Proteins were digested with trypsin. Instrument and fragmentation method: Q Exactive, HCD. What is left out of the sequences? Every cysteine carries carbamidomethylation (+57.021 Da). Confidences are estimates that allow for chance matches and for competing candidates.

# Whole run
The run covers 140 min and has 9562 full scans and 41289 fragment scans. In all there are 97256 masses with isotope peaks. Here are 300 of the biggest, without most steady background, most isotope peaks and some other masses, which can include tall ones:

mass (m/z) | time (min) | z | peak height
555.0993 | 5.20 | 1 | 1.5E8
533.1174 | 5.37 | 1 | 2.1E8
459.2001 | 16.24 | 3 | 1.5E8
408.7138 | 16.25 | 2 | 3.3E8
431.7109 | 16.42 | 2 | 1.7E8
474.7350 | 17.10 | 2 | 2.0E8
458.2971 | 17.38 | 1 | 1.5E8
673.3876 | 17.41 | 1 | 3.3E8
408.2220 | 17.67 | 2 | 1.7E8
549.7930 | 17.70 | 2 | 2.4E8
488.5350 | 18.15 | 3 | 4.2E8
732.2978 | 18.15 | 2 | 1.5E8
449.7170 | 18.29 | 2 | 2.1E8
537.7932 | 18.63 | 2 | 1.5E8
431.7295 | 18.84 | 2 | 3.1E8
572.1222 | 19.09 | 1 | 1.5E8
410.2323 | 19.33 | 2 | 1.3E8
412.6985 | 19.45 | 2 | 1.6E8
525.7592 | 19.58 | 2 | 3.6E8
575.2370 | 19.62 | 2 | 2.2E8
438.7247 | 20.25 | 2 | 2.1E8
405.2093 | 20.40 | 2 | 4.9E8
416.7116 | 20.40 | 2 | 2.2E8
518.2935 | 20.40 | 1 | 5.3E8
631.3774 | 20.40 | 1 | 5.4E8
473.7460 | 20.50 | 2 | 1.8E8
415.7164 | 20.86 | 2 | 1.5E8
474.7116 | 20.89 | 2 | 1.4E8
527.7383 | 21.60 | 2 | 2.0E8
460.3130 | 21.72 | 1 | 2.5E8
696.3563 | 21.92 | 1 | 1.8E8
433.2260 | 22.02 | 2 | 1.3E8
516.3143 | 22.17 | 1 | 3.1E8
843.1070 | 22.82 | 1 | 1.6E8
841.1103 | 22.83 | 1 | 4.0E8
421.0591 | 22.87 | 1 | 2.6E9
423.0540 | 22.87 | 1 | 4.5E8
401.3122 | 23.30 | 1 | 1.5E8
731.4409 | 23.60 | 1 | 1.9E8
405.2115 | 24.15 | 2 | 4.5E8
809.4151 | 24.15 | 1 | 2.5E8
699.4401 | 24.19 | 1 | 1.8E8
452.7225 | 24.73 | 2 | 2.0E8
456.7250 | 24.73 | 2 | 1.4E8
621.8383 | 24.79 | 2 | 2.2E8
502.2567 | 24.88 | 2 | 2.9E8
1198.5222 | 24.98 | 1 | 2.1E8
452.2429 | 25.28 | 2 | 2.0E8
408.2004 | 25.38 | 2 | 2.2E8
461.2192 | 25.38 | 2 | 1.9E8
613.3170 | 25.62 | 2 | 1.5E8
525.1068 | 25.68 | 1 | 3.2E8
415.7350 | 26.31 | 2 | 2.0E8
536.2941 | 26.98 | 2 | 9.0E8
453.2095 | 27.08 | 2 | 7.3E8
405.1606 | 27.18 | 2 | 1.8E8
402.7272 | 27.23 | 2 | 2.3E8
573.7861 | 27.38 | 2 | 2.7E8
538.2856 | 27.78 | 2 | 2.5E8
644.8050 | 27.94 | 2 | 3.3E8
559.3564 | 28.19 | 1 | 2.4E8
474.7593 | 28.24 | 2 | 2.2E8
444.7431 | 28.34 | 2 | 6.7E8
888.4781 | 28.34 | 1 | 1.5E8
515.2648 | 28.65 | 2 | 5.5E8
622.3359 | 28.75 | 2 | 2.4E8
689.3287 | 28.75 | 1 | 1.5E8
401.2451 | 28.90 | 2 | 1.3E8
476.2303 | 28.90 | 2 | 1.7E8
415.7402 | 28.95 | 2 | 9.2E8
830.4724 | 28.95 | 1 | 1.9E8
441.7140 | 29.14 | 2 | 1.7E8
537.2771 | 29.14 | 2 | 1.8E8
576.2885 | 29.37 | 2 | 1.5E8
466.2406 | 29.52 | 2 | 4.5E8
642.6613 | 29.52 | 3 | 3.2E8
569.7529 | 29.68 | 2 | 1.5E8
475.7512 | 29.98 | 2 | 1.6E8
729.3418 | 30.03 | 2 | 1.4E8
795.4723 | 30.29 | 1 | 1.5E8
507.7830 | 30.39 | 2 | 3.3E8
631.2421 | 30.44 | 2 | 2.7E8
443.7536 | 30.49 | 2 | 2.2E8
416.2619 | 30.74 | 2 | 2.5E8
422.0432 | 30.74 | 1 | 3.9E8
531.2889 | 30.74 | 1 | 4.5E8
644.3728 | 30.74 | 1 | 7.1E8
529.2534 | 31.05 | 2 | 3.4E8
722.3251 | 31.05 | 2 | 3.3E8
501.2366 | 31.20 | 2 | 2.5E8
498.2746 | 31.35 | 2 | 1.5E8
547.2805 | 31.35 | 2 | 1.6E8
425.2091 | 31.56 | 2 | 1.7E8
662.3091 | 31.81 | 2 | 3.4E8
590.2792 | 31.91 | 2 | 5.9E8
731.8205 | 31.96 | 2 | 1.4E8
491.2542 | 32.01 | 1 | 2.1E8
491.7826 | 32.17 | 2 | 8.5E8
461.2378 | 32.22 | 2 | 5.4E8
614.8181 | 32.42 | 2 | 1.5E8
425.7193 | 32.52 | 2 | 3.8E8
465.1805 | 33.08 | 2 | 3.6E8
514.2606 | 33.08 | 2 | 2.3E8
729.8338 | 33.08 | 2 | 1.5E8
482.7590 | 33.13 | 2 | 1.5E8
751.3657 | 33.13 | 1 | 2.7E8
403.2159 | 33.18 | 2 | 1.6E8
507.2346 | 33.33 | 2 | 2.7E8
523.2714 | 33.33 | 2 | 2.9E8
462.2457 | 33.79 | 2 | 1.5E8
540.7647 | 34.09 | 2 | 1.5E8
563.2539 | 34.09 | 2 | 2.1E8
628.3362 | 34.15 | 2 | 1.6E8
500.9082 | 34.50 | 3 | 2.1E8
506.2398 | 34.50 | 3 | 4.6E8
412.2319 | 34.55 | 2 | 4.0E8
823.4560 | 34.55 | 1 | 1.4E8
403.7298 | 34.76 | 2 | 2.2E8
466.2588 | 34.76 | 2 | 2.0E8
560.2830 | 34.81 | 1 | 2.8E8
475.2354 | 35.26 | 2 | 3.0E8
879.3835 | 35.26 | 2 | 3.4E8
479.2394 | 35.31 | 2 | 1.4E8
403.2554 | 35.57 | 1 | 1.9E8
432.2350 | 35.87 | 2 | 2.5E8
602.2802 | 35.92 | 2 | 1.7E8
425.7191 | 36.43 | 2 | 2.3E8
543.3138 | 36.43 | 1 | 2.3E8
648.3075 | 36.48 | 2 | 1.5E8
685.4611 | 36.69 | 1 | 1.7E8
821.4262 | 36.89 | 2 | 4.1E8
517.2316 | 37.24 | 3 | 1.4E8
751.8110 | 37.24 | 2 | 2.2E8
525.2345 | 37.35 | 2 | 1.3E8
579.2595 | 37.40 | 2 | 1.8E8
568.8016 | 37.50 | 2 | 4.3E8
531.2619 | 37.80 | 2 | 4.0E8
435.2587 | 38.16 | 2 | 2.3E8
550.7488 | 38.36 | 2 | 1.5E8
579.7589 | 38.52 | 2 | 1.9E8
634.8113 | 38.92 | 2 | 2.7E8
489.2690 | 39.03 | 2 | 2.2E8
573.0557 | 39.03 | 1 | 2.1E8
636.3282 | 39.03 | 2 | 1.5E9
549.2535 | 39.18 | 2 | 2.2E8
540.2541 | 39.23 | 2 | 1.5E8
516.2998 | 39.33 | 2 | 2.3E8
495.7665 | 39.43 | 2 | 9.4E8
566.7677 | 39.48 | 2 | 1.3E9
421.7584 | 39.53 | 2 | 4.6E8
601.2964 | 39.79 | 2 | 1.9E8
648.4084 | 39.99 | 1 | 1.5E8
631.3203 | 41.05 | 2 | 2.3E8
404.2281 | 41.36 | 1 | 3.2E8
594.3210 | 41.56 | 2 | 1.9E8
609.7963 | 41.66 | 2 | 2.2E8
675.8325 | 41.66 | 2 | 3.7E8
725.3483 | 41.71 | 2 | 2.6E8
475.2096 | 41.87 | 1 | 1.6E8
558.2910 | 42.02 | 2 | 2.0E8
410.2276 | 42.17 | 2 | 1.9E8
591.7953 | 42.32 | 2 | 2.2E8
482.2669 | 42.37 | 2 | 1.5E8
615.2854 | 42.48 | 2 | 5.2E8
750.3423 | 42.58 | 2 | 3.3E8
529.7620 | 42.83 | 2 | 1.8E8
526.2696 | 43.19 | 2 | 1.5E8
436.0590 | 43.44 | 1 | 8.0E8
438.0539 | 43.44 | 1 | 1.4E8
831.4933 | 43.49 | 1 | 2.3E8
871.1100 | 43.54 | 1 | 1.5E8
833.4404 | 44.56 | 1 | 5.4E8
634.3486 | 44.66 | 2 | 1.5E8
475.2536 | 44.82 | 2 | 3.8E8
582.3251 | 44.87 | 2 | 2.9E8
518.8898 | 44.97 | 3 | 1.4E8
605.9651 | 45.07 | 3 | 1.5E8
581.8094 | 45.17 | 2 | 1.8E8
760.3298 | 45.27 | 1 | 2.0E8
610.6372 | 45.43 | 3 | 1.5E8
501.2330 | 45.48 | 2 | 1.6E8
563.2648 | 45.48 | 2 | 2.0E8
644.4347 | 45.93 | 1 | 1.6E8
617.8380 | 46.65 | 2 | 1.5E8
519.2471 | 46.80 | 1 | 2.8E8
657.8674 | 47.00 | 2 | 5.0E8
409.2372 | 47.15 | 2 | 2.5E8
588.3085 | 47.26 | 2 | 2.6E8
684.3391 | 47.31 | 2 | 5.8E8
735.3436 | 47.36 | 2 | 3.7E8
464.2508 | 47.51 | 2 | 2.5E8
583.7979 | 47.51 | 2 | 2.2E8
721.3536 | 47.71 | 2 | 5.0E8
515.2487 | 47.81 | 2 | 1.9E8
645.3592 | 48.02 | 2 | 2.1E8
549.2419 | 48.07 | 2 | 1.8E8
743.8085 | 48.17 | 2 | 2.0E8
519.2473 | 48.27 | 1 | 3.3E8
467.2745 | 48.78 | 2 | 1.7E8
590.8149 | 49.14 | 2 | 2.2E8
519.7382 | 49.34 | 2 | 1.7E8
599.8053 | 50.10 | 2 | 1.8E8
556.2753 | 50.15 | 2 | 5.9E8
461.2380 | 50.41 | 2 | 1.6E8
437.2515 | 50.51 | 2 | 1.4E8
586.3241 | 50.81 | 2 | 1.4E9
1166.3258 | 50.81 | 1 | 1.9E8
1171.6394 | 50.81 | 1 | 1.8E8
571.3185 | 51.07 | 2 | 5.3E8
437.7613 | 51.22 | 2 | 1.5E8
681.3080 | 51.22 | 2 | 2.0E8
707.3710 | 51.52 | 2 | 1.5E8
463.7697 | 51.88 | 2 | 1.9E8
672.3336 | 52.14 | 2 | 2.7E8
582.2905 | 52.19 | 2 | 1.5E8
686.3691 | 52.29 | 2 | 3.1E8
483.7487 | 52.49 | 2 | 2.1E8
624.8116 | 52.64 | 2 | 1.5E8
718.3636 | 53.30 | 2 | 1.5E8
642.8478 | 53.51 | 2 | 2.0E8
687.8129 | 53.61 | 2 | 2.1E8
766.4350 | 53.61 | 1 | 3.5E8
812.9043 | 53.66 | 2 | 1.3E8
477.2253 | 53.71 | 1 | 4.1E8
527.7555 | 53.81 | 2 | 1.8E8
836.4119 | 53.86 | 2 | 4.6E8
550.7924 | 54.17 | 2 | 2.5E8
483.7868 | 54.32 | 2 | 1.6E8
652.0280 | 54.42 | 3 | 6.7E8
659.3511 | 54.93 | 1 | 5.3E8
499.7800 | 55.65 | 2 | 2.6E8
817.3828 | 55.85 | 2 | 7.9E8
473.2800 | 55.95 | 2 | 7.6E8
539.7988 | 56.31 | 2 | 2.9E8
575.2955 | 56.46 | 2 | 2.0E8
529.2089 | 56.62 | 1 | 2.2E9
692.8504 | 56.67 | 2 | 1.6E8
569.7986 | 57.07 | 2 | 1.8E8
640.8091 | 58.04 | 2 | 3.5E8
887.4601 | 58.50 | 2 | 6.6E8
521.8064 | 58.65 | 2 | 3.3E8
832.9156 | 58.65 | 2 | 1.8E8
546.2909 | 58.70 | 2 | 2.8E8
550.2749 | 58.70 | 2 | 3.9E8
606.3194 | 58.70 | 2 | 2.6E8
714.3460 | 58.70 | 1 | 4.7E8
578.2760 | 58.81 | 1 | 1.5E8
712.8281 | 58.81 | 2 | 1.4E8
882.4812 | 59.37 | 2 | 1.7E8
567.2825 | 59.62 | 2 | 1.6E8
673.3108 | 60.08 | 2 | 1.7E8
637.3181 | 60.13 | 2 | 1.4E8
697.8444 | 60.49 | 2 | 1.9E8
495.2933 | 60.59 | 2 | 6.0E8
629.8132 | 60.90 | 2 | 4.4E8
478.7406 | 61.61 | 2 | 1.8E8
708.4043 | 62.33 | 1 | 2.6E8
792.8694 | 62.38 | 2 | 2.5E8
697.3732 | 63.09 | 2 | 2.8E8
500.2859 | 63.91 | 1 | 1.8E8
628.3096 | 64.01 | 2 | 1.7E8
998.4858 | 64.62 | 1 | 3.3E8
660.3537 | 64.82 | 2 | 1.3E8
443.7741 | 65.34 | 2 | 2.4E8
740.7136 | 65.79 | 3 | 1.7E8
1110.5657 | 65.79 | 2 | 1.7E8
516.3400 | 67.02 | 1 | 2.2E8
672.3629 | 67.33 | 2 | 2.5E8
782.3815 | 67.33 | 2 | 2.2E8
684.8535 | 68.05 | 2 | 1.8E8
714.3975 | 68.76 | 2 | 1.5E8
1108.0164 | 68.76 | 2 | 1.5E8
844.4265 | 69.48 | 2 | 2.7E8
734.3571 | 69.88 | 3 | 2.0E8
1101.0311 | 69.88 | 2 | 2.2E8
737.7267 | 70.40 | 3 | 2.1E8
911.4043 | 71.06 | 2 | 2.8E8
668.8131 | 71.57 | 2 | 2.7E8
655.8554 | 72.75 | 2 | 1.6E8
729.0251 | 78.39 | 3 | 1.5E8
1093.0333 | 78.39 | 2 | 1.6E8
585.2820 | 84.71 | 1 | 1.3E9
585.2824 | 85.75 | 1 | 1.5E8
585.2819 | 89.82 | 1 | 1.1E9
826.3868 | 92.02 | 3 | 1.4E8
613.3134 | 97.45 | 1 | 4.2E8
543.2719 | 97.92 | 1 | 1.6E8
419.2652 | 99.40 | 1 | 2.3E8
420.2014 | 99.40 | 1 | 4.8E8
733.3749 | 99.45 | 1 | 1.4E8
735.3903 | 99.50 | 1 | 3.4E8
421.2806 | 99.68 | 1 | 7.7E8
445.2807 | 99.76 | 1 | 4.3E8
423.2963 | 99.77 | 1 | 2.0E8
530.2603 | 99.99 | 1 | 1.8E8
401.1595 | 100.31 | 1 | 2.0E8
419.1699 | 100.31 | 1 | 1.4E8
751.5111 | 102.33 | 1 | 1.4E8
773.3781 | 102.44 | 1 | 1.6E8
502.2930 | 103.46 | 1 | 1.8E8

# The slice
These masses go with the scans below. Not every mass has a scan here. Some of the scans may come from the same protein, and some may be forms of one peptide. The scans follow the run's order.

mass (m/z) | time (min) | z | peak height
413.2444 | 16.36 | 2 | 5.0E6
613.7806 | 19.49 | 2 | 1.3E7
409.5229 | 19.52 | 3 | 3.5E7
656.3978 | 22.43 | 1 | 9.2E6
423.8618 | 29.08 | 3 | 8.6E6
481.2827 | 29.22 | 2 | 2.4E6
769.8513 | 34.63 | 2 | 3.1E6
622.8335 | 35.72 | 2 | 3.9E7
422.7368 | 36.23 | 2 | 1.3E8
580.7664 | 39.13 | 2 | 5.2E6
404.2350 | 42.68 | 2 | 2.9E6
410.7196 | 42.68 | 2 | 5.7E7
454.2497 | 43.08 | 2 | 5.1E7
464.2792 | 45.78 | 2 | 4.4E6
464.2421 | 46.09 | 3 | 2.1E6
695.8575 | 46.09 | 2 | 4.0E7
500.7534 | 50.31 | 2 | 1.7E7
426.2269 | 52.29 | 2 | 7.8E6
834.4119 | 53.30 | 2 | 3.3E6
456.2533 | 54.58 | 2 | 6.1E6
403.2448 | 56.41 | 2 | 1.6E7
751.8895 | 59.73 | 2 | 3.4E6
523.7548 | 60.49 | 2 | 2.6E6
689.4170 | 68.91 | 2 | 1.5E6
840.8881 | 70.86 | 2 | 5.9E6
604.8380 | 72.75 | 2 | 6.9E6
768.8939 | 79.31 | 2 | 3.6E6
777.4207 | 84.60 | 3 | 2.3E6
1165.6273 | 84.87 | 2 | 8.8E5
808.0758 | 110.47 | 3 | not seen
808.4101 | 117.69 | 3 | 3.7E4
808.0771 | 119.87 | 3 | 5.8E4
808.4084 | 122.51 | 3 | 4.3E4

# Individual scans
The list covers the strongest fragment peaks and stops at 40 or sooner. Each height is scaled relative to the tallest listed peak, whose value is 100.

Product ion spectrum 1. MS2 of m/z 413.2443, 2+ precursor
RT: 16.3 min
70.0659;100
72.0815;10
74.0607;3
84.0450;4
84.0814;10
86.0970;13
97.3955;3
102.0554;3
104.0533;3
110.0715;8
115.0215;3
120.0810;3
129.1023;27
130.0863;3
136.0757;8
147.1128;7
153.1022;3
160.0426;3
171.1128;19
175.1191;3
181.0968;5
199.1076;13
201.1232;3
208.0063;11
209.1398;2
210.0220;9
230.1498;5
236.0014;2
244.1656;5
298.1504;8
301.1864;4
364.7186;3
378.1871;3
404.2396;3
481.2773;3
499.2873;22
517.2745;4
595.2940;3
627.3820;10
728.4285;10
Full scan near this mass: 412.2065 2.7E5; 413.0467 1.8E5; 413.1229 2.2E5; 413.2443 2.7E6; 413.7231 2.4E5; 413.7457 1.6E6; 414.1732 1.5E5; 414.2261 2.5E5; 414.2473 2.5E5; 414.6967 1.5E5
Sequence: SAPKPTPK (very low, 30%) / PTTKPPGK (very low, 20%)
Another sequence also explains some of the peaks.
Peak labels for the leading candidate: 147.1128 y1, 244.1656 y2, 481.2773 b5, 129.1023 y1-H2O, 130.0863 y1-NH3, 404.2396 prec-H2O++, 70.0659 immonium P, 74.0607 immonium T, 84.0814 immonium K-NH3

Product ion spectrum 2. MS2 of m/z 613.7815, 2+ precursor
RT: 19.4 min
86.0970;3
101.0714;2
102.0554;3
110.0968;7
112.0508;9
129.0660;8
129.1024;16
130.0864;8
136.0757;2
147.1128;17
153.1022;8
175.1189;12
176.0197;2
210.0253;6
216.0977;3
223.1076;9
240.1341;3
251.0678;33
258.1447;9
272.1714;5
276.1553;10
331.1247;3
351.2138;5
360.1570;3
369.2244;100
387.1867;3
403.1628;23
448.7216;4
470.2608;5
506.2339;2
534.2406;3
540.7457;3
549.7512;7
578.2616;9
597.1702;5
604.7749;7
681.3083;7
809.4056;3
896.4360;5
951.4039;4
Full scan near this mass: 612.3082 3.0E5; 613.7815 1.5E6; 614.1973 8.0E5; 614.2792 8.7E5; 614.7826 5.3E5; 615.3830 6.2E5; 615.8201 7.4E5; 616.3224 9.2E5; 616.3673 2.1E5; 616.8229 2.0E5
Sequence: SSKENFEEEK (fairly high, 90%)
Peak labels: 147.1128 y1, 276.1553 y2, 534.2406 y4, 681.3083 y5, 951.4039 b8, 129.1024 y1-H2O, 130.0864 y1-NH3, 258.1447 y2-H2O, 387.1867 y3-H2O, 604.7749 prec-H2O++, 102.0554 immonium E

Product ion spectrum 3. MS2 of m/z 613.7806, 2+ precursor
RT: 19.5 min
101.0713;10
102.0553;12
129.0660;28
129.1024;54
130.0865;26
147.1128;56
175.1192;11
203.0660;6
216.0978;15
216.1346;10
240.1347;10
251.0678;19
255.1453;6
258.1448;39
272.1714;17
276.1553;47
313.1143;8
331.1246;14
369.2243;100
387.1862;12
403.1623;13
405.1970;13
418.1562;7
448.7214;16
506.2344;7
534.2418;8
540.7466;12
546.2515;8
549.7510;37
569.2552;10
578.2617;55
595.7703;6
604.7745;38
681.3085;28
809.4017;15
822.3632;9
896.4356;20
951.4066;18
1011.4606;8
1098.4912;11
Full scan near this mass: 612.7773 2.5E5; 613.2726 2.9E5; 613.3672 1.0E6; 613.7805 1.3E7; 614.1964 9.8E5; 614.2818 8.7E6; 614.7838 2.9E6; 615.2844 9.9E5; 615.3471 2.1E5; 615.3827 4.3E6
The same precursor as scan 2 and at about the same time. Recurring here: that scan's b8, y1, y2, y4 and y5.
Sequence: SSKENFEEEK (high, 99%)
Peak labels: 147.1128 y1, 276.1553 y2, 405.1970 y3, 534.2418 y4, 681.3085 y5, 546.2515 b5, 822.3632 b7, 951.4066 b8, 129.1024 y1-H2O, 130.0865 y1-NH3, 258.1448 y2-H2O, 387.1862 y3-H2O, 604.7745 prec-H2O++, 102.0553 immonium E

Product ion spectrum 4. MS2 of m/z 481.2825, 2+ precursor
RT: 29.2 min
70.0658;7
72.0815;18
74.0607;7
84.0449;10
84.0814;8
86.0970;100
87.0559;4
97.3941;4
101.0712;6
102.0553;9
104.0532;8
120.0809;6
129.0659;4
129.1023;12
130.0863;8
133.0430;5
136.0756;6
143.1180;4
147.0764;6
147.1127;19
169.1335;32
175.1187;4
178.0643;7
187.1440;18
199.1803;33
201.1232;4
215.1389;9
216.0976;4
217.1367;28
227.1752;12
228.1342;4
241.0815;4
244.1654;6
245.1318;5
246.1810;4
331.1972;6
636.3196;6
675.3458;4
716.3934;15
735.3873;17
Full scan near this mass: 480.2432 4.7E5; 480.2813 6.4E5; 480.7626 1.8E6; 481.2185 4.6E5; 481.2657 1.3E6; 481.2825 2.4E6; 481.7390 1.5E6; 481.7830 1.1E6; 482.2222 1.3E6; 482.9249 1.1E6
Sequence: unassigned

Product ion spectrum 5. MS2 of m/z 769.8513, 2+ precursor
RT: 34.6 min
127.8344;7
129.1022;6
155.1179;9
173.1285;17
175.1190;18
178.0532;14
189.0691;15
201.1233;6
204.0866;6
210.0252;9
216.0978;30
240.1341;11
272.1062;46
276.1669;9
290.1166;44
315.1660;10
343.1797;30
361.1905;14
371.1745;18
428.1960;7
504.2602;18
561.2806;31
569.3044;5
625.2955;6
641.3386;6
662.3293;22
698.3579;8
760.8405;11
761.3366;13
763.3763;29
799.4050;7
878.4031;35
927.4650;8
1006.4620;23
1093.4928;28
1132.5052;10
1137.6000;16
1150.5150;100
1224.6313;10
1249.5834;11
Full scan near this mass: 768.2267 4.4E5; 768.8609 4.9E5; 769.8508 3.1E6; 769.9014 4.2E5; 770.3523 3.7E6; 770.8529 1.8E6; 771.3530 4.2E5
Sequence: MGTVGSQDTTGPMTR (high, 99%)
Peak labels: 175.1190 y1, 276.1669 y2, 504.2602 y4, 561.2806 y5, 662.3293 y6, 763.3763 y7, 878.4031 y8, 1006.4620 y9, 1093.4928 y10, 1150.5150 y11, 1249.5834 y12, 625.2955 y12++, 189.0691 b2, 290.1166 b3, 272.1062 b3-H2O, 371.1745 b4-H2O, 428.1960 b5-H2O, 760.8405 prec-H2O++, 761.3366 prec-NH3++, 173.1285 TV-CO internal, 201.1233 TV internal
Likely co-fragmented peptide: SQVSPIQTGPGPAGSR (2+), giving 216.0978 b2, 315.1660 b3, 641.3386 y7, 698.3579 y8, 799.4050 y9, 927.4650 y10, 1137.6000 y12, 1224.6313 y13

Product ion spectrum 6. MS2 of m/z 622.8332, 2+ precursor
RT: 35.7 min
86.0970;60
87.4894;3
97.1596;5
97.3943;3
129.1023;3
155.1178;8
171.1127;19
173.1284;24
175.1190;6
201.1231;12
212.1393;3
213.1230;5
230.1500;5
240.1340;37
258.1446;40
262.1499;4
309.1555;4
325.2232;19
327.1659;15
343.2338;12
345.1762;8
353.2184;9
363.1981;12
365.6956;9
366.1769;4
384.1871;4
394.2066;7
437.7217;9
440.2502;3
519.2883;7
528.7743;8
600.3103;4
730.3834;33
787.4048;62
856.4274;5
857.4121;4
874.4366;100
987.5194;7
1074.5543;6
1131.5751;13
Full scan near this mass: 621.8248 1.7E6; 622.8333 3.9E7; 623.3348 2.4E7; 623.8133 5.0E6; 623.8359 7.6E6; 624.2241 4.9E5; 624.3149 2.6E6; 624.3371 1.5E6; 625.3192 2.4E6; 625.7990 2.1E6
Sequence: IGSISGPNGVTSR (high, 99%)
Peak labels: 175.1190 y1, 262.1499 y2, 363.1981 y3, 519.2883 y5, 730.3834 y7, 365.6956 y7++, 787.4048 y8, 394.2066 y8++, 874.4366 y9, 437.7217 y9++, 987.5194 y10, 1074.5543 y11, 1131.5751 y12, 171.1127 b2, 258.1446 b3, 856.4274 y9-H2O, 857.4121 y9-NH3, 528.7743 y11-H2O++, 240.1340 b3-H2O, 353.2184 b4-H2O, 440.2502 b5-H2O, 230.1500 a3, 173.1284 SI-CO internal, 201.1231 SI internal, 345.1762 GSIS internal, 86.0970 immonium L/I

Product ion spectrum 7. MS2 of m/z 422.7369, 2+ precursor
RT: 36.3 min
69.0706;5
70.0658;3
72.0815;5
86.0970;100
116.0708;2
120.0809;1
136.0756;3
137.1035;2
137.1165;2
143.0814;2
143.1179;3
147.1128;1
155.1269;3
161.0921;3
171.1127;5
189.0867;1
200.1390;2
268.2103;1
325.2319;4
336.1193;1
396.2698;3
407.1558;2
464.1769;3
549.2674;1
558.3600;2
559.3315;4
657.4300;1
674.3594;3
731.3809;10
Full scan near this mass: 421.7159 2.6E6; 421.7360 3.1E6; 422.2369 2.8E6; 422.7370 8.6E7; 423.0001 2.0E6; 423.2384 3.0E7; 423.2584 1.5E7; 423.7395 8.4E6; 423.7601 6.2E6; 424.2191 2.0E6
Sequence: not identified

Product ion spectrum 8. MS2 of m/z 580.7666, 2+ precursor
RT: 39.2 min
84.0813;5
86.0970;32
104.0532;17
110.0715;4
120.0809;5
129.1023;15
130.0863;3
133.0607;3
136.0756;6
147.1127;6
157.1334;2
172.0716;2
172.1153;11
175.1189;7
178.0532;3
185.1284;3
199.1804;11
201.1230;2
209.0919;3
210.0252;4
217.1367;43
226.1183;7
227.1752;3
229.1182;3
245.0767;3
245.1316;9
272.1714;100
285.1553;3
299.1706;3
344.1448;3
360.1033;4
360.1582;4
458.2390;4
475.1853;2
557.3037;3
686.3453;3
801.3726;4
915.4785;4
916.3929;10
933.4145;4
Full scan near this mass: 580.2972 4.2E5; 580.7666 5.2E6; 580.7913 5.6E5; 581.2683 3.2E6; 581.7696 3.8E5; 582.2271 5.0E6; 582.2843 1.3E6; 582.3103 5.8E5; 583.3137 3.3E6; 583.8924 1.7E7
Sequence: MLDDEVADPR (high, 99%)
Peak labels: 175.1189 y1, 272.1714 y2, 458.2390 y4, 557.3037 y5, 686.3453 y6, 801.3726 y7, 916.3929 y8, 245.1316 b2, 360.1582 b3, 475.1853 b4, 217.1367 a2, 201.1230 LD-CO internal, 229.1182 LD internal, 245.0767 DE internal, 344.1448 LDD internal, 360.1033 DDE internal, 86.0970 immonium L/I, 104.0532 immonium M

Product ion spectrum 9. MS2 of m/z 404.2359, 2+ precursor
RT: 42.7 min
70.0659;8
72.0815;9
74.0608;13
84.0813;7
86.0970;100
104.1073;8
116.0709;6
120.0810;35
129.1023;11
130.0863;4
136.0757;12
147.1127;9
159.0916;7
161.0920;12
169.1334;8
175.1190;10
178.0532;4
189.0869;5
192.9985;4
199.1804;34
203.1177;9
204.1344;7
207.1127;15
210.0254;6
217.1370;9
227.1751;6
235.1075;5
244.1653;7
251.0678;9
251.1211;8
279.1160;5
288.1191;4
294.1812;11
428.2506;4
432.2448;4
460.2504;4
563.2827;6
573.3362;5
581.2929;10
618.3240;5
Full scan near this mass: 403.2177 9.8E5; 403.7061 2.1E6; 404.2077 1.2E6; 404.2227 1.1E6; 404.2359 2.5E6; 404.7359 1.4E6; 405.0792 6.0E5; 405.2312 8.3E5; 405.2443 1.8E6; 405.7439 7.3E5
Sequence: LIATDFK (fairly high, 85%)
From: Bactericidal permeability-increasing protein (PLOB_00025094, A0ABN8MVX2)
Peak labels: 147.1127 y1, 294.1812 y2, 581.2929 y5, 227.1751 b2, 129.1023 y1-H2O, 130.0863 y1-NH3, 563.2827 y5-H2O, 199.1804 a2, 288.1191 ATD internal, 74.0608 immonium T, 84.0813 immonium K-NH3, 86.0970 immonium L/I, 120.0810 immonium F

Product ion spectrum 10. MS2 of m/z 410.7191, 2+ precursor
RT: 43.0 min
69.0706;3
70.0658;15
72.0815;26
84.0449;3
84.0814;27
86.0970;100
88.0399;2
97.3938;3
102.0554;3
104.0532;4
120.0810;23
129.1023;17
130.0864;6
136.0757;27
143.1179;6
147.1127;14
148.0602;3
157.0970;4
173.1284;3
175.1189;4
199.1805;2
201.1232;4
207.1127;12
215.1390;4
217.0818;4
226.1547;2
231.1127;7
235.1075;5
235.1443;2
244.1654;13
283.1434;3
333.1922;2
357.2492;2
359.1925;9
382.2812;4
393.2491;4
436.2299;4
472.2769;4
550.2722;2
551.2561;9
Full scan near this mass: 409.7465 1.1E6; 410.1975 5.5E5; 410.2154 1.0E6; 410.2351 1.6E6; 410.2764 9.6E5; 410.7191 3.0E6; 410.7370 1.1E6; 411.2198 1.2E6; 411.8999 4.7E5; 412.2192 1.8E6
Sequence: unknown

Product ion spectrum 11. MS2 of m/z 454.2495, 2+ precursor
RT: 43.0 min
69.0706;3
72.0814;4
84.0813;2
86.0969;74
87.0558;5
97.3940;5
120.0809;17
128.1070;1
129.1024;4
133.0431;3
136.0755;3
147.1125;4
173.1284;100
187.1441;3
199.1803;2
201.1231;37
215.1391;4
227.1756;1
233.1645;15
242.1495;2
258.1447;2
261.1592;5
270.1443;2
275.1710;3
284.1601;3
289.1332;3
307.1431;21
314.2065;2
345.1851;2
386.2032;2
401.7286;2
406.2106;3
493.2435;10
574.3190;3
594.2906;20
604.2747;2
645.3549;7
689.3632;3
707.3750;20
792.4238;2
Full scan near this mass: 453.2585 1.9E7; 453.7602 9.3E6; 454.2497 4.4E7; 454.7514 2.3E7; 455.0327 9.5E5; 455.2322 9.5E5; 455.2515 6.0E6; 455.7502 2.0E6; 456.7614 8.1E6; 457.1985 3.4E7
Sequence: SILSLSCK (very low, 25%) / SLLSISCK (very low, 25%)
Leucine and isoleucine cannot be told apart here.
From: Uncharacterized protein (PLOB_00023964, A0ABN8RSW6), if the peptide is right
Peak labels for the leading candidate: 147.1125 y1, 307.1431 y2, 594.2906 y5, 707.3750 y6, 201.1231 b2, 314.2065 b3, 129.1024 y1-H2O, 289.1332 y5-NH3++, 689.3632 y6-H2O, 345.1851 y6-H2O++, 401.7286 y7-H2O++, 173.1284 a2, 199.1803 IL-CO internal, 227.1756 IL internal, 84.0813 immonium K-NH3, 86.0969 immonium L/I, 133.0431 immonium C(cam)

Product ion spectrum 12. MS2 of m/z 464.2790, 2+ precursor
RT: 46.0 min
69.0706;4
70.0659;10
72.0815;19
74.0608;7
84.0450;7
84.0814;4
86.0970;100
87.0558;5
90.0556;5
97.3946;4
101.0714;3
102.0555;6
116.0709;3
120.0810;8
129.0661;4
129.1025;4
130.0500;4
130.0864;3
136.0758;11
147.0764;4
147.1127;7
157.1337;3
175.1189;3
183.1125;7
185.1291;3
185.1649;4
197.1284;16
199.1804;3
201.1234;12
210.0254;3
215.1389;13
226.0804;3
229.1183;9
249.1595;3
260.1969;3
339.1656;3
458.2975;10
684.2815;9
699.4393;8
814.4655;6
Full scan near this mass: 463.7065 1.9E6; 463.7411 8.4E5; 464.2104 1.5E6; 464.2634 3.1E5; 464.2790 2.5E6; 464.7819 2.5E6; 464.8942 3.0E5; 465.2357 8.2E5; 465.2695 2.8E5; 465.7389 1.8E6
Sequence: IDGALPTIK (high, 99%)
Peak labels: 147.1127 y1, 260.1969 y2, 458.2975 y4, 699.4393 y7, 814.4655 y8, 229.1183 b2, 129.1025 y1-H2O, 130.0864 y1-NH3, 339.1656 b4-H2O, 201.1234 a2, 101.0714 GA-CO internal, 129.0661 GA internal, 157.1337 AL-CO internal, 185.1291 AL internal, 197.1284 TI-H2O internal, 215.1389 TI internal, 70.0659 immonium P, 74.0608 immonium T, 84.0814 immonium K-NH3, 86.0970 immonium L/I

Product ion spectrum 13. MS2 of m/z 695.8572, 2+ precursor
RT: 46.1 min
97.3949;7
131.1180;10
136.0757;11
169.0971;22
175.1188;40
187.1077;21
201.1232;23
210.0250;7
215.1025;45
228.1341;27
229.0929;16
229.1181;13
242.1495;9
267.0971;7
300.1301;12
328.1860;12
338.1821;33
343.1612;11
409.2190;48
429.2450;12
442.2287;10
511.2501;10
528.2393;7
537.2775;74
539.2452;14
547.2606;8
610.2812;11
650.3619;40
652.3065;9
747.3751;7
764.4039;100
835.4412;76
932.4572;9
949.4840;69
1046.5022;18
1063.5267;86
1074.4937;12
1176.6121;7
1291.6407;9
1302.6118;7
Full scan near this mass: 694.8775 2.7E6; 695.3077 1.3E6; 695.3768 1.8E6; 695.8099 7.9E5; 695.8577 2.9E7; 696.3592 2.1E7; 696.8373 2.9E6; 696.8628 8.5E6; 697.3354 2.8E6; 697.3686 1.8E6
Sequence: VDINNANIQAYR (high, 99%)
Peak labels: 175.1188 y1, 338.1821 y2, 409.2190 y3, 537.2775 y4, 650.3619 y5, 764.4039 y6, 835.4412 y7, 949.4840 y8, 1063.5267 y9, 1176.6121 y10, 1291.6407 y11, 215.1025 b2, 328.1860 b3, 442.2287 b4, 747.3751 y6-NH3, 932.4572 y8-NH3, 1046.5022 y9-NH3, 539.2452 b5-NH3, 610.2812 b6-NH3, 187.1077 a2, 201.1232 DI-CO internal, 228.1341 IN internal, 229.0929 NN internal, 229.1181 DI internal, 242.1495 IQ internal, 300.1301 NNA internal, 343.1612 DIN internal, 136.0757 immonium Y

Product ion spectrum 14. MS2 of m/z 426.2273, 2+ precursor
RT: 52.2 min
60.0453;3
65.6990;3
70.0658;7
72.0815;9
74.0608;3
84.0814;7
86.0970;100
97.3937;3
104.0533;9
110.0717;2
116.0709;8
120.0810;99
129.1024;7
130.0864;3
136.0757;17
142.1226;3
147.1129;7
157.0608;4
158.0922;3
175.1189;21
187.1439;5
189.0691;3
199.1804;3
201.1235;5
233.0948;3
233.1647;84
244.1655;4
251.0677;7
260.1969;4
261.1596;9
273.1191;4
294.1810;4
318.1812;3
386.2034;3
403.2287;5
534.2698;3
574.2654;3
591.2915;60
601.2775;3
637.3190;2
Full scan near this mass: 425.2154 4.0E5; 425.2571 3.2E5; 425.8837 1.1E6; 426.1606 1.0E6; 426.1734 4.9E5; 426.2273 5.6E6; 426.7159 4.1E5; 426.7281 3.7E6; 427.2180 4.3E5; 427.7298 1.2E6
Sequence: FLGMEVR (fairly high, 95%)
Peak labels: 175.1189 y1, 403.2287 y3, 534.2698 y4, 591.2915 y5, 261.1596 b2, 318.1812 b3, 158.0922 y1-NH3, 386.2034 y3-NH3, 574.2654 y5-NH3, 233.1647 a2, 189.0691 GM internal, 72.0815 immonium V, 86.0970 immonium L/I, 104.0533 immonium M, 120.0810 immonium F

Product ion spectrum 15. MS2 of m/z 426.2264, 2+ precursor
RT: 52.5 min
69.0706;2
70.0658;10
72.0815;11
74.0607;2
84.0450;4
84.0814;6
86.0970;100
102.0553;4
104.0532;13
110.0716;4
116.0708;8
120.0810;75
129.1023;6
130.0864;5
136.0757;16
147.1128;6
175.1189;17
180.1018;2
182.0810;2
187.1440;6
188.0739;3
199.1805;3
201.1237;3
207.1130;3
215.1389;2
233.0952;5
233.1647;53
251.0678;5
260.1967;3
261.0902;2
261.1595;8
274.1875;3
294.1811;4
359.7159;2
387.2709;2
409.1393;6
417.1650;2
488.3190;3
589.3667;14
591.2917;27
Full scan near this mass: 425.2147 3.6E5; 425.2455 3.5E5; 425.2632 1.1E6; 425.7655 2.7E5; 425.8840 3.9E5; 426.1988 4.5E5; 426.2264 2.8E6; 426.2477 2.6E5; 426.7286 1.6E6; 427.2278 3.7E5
The same precursor as scan 14 and at about the same time. Shared peaks include scan 14's b2, y1 and y5.
Sequence: FLGMEVR (low, 60%)
Peak labels: 175.1189 y1, 274.1875 y2, 591.2917 y5, 261.1595 b2, 233.1647 a2, 233.0952 ME-CO internal, 261.0902 ME internal, 72.0815 immonium V, 84.0450 immonium E-H2O, 86.0970 immonium L/I, 102.0553 immonium E, 104.0532 immonium M, 120.0810 immonium F

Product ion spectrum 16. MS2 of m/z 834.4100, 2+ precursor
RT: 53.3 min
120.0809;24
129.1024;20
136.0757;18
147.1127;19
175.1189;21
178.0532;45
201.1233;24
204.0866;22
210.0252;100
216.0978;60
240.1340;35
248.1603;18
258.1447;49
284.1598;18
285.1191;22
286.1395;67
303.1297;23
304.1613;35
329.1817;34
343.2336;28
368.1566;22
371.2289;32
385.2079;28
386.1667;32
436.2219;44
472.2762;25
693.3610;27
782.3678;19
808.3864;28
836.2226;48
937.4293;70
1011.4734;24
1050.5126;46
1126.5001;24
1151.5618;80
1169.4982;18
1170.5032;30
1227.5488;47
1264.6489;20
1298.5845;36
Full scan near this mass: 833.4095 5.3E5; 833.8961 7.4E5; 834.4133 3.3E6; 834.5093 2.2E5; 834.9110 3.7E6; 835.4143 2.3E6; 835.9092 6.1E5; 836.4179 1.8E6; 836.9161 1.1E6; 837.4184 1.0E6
Sequence: TNSTLTIEDSGIGMTK (high, 99%)
Peak labels: 147.1127 y1, 248.1603 y2, 436.2219 y4, 693.3610 y7, 808.3864 y8, 937.4293 y9, 1050.5126 y10, 1151.5618 y11, 1264.6489 y12, 216.0978 b2, 303.1297 b3, 129.1024 y1-H2O, 285.1191 b3-H2O, 386.1667 b4-H2O, 240.1340 SGI-H2O internal, 258.1447 SGI internal

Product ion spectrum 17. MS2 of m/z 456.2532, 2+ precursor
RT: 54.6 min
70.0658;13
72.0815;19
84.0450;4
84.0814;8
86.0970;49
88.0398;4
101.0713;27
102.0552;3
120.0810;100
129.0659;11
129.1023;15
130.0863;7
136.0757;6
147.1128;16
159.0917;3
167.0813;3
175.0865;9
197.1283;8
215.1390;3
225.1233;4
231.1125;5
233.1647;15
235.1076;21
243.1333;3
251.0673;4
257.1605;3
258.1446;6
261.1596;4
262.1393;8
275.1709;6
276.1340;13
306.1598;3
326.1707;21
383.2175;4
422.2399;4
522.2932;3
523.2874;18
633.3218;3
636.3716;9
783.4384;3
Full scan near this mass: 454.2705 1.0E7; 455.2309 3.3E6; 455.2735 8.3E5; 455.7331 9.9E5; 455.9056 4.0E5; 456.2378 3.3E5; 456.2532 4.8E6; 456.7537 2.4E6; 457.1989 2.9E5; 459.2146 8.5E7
Sequence: GAFLTFQK (high, 99%)
Peak labels: 147.1128 y1, 275.1709 y2, 422.2399 y3, 523.2874 y4, 636.3716 y5, 783.4384 y6, 129.0659 b2, 276.1340 b3, 129.1023 y1-H2O, 130.0863 y1-NH3, 257.1605 y2-H2O, 258.1446 y2-NH3, 383.2175 y6-H2O++, 101.0713 a2, 197.1283 LT-H2O internal, 215.1390 LT internal, 233.1647 FL-CO internal, 261.1596 FL internal, 84.0450 immonium Q-NH3, 84.0814 immonium K-NH3, 86.0970 immonium L/I, 120.0810 immonium F

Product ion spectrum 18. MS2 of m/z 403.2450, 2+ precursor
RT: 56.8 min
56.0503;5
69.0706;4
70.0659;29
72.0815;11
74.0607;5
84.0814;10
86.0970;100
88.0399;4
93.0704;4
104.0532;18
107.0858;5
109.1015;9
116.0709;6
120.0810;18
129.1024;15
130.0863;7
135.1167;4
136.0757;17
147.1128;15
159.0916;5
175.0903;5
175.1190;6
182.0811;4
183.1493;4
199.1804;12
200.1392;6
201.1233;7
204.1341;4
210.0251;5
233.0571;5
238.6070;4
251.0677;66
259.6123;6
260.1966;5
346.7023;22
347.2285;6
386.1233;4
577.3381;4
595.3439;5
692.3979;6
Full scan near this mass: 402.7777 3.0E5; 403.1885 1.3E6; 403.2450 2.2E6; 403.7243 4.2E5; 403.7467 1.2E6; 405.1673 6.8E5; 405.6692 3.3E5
Sequence: LPTFSLK (fairly high, 85%)
From: UspA domain-containing protein (PLOB_00050007, A0ABN8Q3E5)
Peak labels: 147.1128 y1, 260.1966 y2, 347.2285 y3, 595.3439 y5, 692.3979 y6, 346.7023 y6++, 129.1024 y1-H2O, 130.0863 y1-NH3, 577.3381 y5-H2O, 183.1493 a2, 201.1233 SL internal, 70.0659 immonium P, 74.0607 immonium T, 84.0814 immonium K-NH3, 86.0970 immonium L/I, 120.0810 immonium F

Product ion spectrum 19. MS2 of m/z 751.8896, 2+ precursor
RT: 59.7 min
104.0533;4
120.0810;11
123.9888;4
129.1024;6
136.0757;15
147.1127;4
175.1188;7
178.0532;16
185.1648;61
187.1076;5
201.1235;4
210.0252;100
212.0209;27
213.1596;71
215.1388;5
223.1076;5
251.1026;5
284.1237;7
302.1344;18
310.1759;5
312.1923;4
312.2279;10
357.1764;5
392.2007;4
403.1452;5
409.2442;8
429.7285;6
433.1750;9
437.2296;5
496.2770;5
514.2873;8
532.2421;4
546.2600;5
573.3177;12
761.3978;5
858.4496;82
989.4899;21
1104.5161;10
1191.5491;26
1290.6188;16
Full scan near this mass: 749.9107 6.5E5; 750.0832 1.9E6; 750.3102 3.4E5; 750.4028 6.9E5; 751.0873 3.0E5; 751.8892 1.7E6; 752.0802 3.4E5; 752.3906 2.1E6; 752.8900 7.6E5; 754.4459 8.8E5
Sequence: VIVSDMPSTPLGMR (high, 99%)
Peak labels: 175.1188 y1, 573.3177 y5, 761.3978 y7, 858.4496 y8, 429.7285 y8++, 989.4899 y9, 1104.5161 y10, 1191.5491 y11, 1290.6188 y12, 213.1596 b2, 312.2279 b3, 514.2873 b5, 496.2770 b5-H2O, 185.1648 a2, 187.1076 VS internal, 284.1237 VSD-H2O internal, 302.1344 VSD internal, 312.1923 TPL internal, 433.1750 VSDM internal, 104.0533 immonium M

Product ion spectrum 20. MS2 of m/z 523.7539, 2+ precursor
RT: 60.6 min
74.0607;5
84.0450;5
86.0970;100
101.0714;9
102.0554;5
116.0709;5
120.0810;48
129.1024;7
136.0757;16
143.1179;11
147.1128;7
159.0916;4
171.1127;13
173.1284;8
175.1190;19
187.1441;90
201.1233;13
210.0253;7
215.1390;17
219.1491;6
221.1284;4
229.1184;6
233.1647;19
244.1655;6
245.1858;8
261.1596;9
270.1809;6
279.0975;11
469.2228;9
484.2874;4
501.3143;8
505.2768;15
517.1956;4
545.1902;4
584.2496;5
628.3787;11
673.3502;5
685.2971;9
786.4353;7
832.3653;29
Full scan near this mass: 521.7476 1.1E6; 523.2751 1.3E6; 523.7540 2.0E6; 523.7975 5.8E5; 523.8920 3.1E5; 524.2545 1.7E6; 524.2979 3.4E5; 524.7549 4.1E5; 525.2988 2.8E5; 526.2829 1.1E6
Sequence: TIFTDYMR (high, 99%)
Peak labels: 175.1190 y1, 469.2228 y3, 584.2496 y4, 685.2971 y5, 832.3653 y6, 215.1390 b2, 74.0607 a1, 187.1441 a2, 233.1647 IF-CO internal, 261.1596 IF internal, 279.0975 DY internal, 86.0970 immonium L/I, 120.0810 immonium F, 136.0757 immonium Y

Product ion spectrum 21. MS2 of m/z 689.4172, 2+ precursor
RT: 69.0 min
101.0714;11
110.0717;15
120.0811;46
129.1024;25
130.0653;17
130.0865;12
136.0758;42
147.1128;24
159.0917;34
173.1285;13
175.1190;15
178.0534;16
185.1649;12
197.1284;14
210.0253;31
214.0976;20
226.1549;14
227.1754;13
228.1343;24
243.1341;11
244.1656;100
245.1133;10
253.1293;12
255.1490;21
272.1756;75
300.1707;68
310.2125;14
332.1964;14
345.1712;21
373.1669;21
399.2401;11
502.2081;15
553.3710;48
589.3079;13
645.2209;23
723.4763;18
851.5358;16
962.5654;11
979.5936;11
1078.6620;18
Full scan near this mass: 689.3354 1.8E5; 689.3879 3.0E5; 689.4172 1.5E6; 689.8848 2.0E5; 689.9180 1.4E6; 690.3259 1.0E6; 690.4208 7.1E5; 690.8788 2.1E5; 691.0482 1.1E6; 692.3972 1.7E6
Sequence: WLVQQGIPVIPK (high, 99%)
Peak labels: 147.1128 y1, 244.1656 y2, 553.3710 y5, 723.4763 y7, 851.5358 y8, 979.5936 y9, 1078.6620 y10, 300.1707 b2, 399.2401 b3, 129.1024 y1-H2O, 130.0865 y1-NH3, 226.1549 y2-H2O, 962.5654 y9-NH3, 272.1756 a2, 197.1284 PV internal, 228.1343 VQ internal, 310.2125 IPV internal, 101.0714 immonium Q, 159.0917 immonium W

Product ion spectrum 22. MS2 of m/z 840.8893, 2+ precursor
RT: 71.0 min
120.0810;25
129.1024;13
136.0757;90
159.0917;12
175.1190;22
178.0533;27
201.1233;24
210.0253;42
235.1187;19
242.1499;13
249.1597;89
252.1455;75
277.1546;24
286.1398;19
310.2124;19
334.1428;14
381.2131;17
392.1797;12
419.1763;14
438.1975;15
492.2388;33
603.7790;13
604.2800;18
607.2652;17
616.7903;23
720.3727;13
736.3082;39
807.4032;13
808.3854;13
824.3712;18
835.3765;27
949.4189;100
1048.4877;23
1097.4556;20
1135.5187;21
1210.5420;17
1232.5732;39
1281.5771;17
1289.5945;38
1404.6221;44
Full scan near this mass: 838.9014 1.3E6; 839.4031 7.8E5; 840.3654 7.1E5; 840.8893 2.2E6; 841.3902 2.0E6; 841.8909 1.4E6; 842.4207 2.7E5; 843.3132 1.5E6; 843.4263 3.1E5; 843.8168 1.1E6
Sequence: LYDGPSVNVEDMWR (high, 99%)
Peak labels: 175.1190 y1, 492.2388 y3, 607.2652 y4, 736.3082 y5, 835.3765 y6, 949.4189 y7, 1048.4877 y8, 1135.5187 y9, 1232.5732 y10, 616.7903 y10++, 1289.5945 y11, 1404.6221 y12, 277.1546 b2, 392.1797 b3, 249.1597 a2, 136.0757 immonium Y, 159.0917 immonium W

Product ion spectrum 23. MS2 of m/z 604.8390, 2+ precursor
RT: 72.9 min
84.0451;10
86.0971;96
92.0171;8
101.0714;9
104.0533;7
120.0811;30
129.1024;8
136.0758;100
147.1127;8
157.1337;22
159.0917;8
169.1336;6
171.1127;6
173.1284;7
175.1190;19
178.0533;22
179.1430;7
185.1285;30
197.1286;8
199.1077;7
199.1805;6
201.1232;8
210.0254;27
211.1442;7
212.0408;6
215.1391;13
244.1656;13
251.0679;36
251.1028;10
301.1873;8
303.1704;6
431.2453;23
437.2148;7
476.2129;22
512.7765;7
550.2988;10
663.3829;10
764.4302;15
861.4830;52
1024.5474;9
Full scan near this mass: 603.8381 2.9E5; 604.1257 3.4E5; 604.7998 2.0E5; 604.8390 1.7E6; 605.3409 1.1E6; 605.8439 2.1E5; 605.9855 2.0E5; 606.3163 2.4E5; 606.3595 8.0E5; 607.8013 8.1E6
Sequence: IAYPTLLFDR (high, 99%)
Peak labels: 175.1190 y1, 437.2148 y3, 550.2988 y4, 663.3829 y5, 764.4302 y6, 861.4830 y7, 431.2453 y7++, 1024.5474 y8, 512.7765 y8++, 185.1285 b2, 157.1337 a2, 171.1127 PT-CO internal, 197.1286 TL-H2O internal, 199.1077 PT internal, 215.1391 TL internal, 86.0971 immonium L/I, 120.0811 immonium F, 136.0758 immonium Y

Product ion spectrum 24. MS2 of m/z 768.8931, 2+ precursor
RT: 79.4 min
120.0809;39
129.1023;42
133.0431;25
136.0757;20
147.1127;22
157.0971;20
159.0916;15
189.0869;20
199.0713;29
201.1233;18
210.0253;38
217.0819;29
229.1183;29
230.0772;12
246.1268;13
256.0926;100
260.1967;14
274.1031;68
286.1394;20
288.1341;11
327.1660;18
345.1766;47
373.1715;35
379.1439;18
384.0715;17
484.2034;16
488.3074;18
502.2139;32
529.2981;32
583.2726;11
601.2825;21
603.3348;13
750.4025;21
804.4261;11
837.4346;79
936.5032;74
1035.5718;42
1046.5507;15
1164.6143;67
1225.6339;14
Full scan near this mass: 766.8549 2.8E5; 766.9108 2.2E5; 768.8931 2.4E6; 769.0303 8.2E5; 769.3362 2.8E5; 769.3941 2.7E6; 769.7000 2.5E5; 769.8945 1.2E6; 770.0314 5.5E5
Sequence: not identified

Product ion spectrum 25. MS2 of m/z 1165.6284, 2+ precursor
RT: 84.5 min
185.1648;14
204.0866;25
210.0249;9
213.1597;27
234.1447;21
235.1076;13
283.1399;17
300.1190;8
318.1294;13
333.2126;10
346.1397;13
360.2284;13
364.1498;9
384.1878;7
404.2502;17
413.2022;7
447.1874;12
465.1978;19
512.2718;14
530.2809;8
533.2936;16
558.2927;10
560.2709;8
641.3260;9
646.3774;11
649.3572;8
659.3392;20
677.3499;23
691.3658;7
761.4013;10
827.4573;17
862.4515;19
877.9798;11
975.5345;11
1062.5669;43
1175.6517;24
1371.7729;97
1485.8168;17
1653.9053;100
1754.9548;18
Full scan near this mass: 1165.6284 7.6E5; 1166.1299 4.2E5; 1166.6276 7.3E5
Sequence: LVFSETPANPVLSLTDIEAVSK (high, 99%)
Peak labels: 234.1447 y2, 333.2126 y3, 404.2502 y4, 533.2936 y5, 646.3774 y6, 761.4013 y7, 862.4515 y8, 975.5345 y9, 1062.5669 y10, 1175.6517 y11, 1371.7729 y13, 1485.8168 y14, 1653.9053 y16, 827.4573 y16++, 1754.9548 y17, 877.9798 y17++, 213.1597 b2, 360.2284 b3, 677.3499 b6, 558.2927 b5-H2O, 659.3392 b6-H2O, 185.1648 a2, 649.3572 a6, 235.1076 FS internal, 283.1399 PAN internal, 300.1190 SET-H2O internal, 318.1294 SET internal, 346.1397 FSE-H2O internal, 364.1498 FSE internal, 384.1878 TPAN internal, 465.1978 FSET internal

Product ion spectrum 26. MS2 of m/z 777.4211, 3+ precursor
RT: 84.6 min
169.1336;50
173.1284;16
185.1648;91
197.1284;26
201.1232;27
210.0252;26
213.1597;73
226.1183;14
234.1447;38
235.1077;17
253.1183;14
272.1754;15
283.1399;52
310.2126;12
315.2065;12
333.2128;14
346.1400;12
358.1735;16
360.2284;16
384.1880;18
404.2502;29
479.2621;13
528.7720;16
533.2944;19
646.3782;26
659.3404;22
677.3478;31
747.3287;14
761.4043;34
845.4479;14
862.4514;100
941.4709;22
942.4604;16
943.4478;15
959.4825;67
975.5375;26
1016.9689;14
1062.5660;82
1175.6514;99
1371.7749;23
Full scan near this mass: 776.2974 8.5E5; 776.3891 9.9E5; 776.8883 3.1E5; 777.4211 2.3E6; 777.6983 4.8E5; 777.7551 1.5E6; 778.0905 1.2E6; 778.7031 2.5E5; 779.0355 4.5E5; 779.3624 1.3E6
The same neutral mass as scan 25, in a different charge state and at about the same time. Recurring here: that scan's y5, y6, y7, y8, y9, y10, y11 and y13.
Sequence: LVFSETPANPVLSLTDIEAVSK (high, 99%)
Peak labels: 234.1447 y2, 333.2128 y3, 404.2502 y4, 533.2944 y5, 646.3782 y6, 761.4043 y7, 862.4514 y8, 975.5375 y9, 1062.5660 y10, 1175.6514 y11, 1371.7749 y13, 213.1597 b2, 360.2284 b3, 677.3478 b6, 845.4479 b8, 959.4825 b9, 315.2065 y3-H2O, 479.2621 y9-H2O++, 659.3404 b6-H2O, 941.4709 b9-H2O, 942.4604 b9-NH3, 185.1648 a2, 169.1336 PV-CO internal, 173.1284 LS-CO internal, 197.1284 PV internal, 201.1232 LS internal, 235.1077 FS internal, 283.1399 PAN internal, 310.2126 PVL internal, 384.1880 TPAN internal

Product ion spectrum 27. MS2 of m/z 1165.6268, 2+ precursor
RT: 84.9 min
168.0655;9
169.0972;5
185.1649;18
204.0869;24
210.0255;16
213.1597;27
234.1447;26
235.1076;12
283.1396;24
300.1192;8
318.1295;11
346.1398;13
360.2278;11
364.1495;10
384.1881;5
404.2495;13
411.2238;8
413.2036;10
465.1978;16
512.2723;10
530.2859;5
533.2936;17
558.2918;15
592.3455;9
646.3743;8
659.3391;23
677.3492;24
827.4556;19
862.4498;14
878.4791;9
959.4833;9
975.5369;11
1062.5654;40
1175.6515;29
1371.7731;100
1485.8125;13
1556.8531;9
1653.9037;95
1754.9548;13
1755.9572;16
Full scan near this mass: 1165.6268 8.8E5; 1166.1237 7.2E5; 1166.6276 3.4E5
Same neutral mass as scan 26, at another charge and at about the same time. Recurring here: that scan's y4, y5, y6, y8, y9, y10, y11 and y13.
Sequence: LVFSETPANPVLSLTDIEAVSK (high, 99%)
Peak labels: 234.1447 y2, 404.2495 y4, 533.2936 y5, 646.3743 y6, 862.4498 y8, 975.5369 y9, 1062.5654 y10, 1175.6515 y11, 1371.7731 y13, 1485.8125 y14, 1556.8531 y15, 1653.9037 y16, 827.4556 y16++, 1754.9548 y17, 213.1597 b2, 360.2278 b3, 677.3492 b6, 959.4833 b9, 558.2918 b5-H2O, 659.3391 b6-H2O, 185.1649 a2, 169.0972 PA internal, 235.1076 FS internal, 283.1396 PAN internal, 300.1192 SET-H2O internal, 318.1295 SET internal, 346.1398 FSE-H2O internal, 364.1495 FSE internal, 384.1881 TPAN internal, 465.1978 FSET internal, 592.3455 PANPVL internal, 1755.9572 y17 isotope

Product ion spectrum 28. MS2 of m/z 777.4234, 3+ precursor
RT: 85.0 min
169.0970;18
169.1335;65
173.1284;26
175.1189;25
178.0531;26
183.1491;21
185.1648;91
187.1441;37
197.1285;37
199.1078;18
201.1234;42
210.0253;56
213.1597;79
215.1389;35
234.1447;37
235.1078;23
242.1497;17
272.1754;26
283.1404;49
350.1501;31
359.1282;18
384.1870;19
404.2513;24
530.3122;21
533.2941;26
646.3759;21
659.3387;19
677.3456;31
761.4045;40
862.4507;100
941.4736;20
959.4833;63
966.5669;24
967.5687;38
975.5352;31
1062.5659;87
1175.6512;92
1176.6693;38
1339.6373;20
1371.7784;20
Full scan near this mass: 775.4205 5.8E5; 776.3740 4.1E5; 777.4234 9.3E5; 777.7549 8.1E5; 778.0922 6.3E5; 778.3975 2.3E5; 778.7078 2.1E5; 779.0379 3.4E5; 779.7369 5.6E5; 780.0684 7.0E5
Same neutral mass as scan 25, in a different charge state and at about the same time. The peaks in common include scan 25's y5, y6, y7, y8, y9, y10, y11 and y13.
Sequence: LVFSETPANPVLSLTDIEAVSK (high, 99%)
Peak labels: 234.1447 y2, 404.2513 y4, 533.2941 y5, 646.3759 y6, 761.4045 y7, 862.4507 y8, 975.5352 y9, 1062.5659 y10, 1175.6512 y11, 1371.7784 y13, 213.1597 b2, 677.3456 b6, 959.4833 b9, 659.3387 b6-H2O, 941.4736 b9-H2O, 185.1648 a2, 169.0970 PA internal, 169.1335 PV-CO internal, 173.1284 LS-CO internal, 187.1441 LT-CO internal, 197.1285 PV internal, 199.1078 TP internal, 201.1234 LS internal, 215.1389 LT internal, 235.1078 FS internal, 283.1404 PAN internal, 384.1870 TPAN internal

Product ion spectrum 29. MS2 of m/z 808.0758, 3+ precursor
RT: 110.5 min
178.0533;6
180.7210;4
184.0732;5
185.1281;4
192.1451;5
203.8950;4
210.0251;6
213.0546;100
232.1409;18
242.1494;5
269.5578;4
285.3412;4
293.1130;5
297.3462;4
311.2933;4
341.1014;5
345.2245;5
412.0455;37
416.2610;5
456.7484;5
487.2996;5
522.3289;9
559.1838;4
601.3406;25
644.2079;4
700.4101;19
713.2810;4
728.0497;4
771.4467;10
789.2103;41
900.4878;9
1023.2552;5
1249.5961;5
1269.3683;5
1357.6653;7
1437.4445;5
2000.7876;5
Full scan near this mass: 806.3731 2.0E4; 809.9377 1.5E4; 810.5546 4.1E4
Sequence: AIGSVDSKGVTSAADYEAVNAALGR (fairly high, 90%)
Peak labels: 232.1409 y2, 345.2245 y3, 416.2610 y4, 487.2996 y5, 601.3406 y6, 700.4101 y7, 771.4467 y8, 900.4878 y9, 185.1281 b2, 242.1494 b3

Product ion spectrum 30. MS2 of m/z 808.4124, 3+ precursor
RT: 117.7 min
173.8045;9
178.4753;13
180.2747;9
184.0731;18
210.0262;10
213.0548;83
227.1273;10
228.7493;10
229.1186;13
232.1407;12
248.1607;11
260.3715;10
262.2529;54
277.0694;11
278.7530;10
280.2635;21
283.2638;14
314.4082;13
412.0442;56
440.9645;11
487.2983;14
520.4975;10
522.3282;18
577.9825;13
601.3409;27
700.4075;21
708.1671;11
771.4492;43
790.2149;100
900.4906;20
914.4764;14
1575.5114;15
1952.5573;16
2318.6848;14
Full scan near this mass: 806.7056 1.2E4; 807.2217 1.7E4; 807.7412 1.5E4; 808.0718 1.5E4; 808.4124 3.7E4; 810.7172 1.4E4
Sequence: AIGSVDSKGVTSAADYEAVNAALGR picked at isotope +1 (fairly high, 90%)
Peak labels: 232.1407 y2, 487.2983 y5, 601.3409 y6, 700.4075 y7, 771.4492 y8, 900.4906 y9

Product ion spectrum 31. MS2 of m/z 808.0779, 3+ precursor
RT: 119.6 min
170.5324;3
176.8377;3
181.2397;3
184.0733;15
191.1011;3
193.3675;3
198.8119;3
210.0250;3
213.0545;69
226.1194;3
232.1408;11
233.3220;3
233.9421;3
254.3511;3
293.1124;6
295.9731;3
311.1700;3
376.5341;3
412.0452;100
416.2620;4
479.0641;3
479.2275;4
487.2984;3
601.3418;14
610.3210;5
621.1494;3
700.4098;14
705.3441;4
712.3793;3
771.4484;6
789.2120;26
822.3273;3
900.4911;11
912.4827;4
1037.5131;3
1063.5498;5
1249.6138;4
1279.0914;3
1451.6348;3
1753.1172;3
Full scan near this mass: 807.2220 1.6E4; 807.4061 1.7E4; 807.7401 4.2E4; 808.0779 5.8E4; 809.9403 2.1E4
The same precursor as scan 29, but 9 min later. Shared peaks include that scan's y2, y4, y5, y6, y7, y8 and y9.
Sequence: AIGSVDSKGVTSAADYEAVNAALGR (fairly high, 90%)
Peak labels: 232.1408 y2, 416.2620 y4, 487.2984 y5, 601.3418 y6, 700.4098 y7, 771.4484 y8, 900.4911 y9, 1063.5498 y10, 1249.6138 y12, 311.1700 b4-H2O

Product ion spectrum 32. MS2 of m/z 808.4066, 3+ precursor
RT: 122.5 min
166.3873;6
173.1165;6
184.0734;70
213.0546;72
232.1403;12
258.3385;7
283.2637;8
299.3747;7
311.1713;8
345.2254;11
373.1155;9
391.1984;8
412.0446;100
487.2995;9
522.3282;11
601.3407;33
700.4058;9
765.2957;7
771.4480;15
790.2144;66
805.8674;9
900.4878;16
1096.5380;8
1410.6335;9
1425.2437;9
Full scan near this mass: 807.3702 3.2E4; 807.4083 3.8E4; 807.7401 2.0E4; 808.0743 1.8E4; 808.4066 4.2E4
Sequence: AIGSVDSKGVTSAADYEAVNAALGR picked at isotope +1 (fairly high, 90%)
Peak labels: 232.1403 y2, 345.2254 y3, 173.1165 y3++, 487.2995 y5, 601.3407 y6, 700.4058 y7, 771.4480 y8, 900.4878 y9, 311.1713 b4-H2O

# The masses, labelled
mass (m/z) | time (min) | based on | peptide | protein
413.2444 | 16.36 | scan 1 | SAPKPTPK (only a guess) | -
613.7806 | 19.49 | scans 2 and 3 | SSKENFEEEK | -
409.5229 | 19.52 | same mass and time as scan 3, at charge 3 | SSKENFEEEK | -
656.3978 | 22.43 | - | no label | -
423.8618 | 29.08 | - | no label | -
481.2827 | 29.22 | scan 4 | no label | -
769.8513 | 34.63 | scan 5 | MGTVGSQDTTGPMTR | -
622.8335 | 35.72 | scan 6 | IGSISGPNGVTSR | -
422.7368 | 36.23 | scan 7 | no label | -
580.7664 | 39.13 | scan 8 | MLDDEVADPR | -
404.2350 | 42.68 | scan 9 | LIATDFK | Bactericidal permeability-increasing protein (A0ABN8MVX2)
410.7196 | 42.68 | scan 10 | no label | -
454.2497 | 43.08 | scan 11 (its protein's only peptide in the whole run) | SILSLSCK (only a guess) | Uncharacterized protein (A0ABN8RSW6), if the peptide is right (rests on one peptide)
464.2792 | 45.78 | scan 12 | IDGALPTIK | -
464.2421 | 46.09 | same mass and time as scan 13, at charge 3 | VDINNANIQAYR | -
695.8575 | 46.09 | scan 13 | VDINNANIQAYR | -
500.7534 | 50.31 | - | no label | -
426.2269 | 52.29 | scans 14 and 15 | FLGMEVR | -
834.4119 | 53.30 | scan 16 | TNSTLTIEDSGIGMTK | -
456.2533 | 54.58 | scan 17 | GAFLTFQK | -
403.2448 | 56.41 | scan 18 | LPTFSLK | UspA domain-containing protein (A0ABN8Q3E5)
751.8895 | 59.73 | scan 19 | VIVSDMPSTPLGMR | -
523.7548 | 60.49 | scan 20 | TIFTDYMR | -
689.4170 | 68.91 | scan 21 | WLVQQGIPVIPK | -
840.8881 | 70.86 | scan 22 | LYDGPSVNVEDMWR | -
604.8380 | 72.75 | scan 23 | IAYPTLLFDR | -
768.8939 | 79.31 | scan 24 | no label | -
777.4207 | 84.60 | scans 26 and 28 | LVFSETPANPVLSLTDIEAVSK | -
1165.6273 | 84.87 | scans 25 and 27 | LVFSETPANPVLSLTDIEAVSK | -
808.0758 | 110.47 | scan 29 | AIGSVDSKGVTSAADYEAVNAALGR | -
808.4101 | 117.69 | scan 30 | AIGSVDSKGVTSAADYEAVNAALGR picked at isotope +1 | -
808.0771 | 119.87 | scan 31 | AIGSVDSKGVTSAADYEAVNAALGR | -
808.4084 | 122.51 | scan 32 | AIGSVDSKGVTSAADYEAVNAALGR picked at isotope +1 | -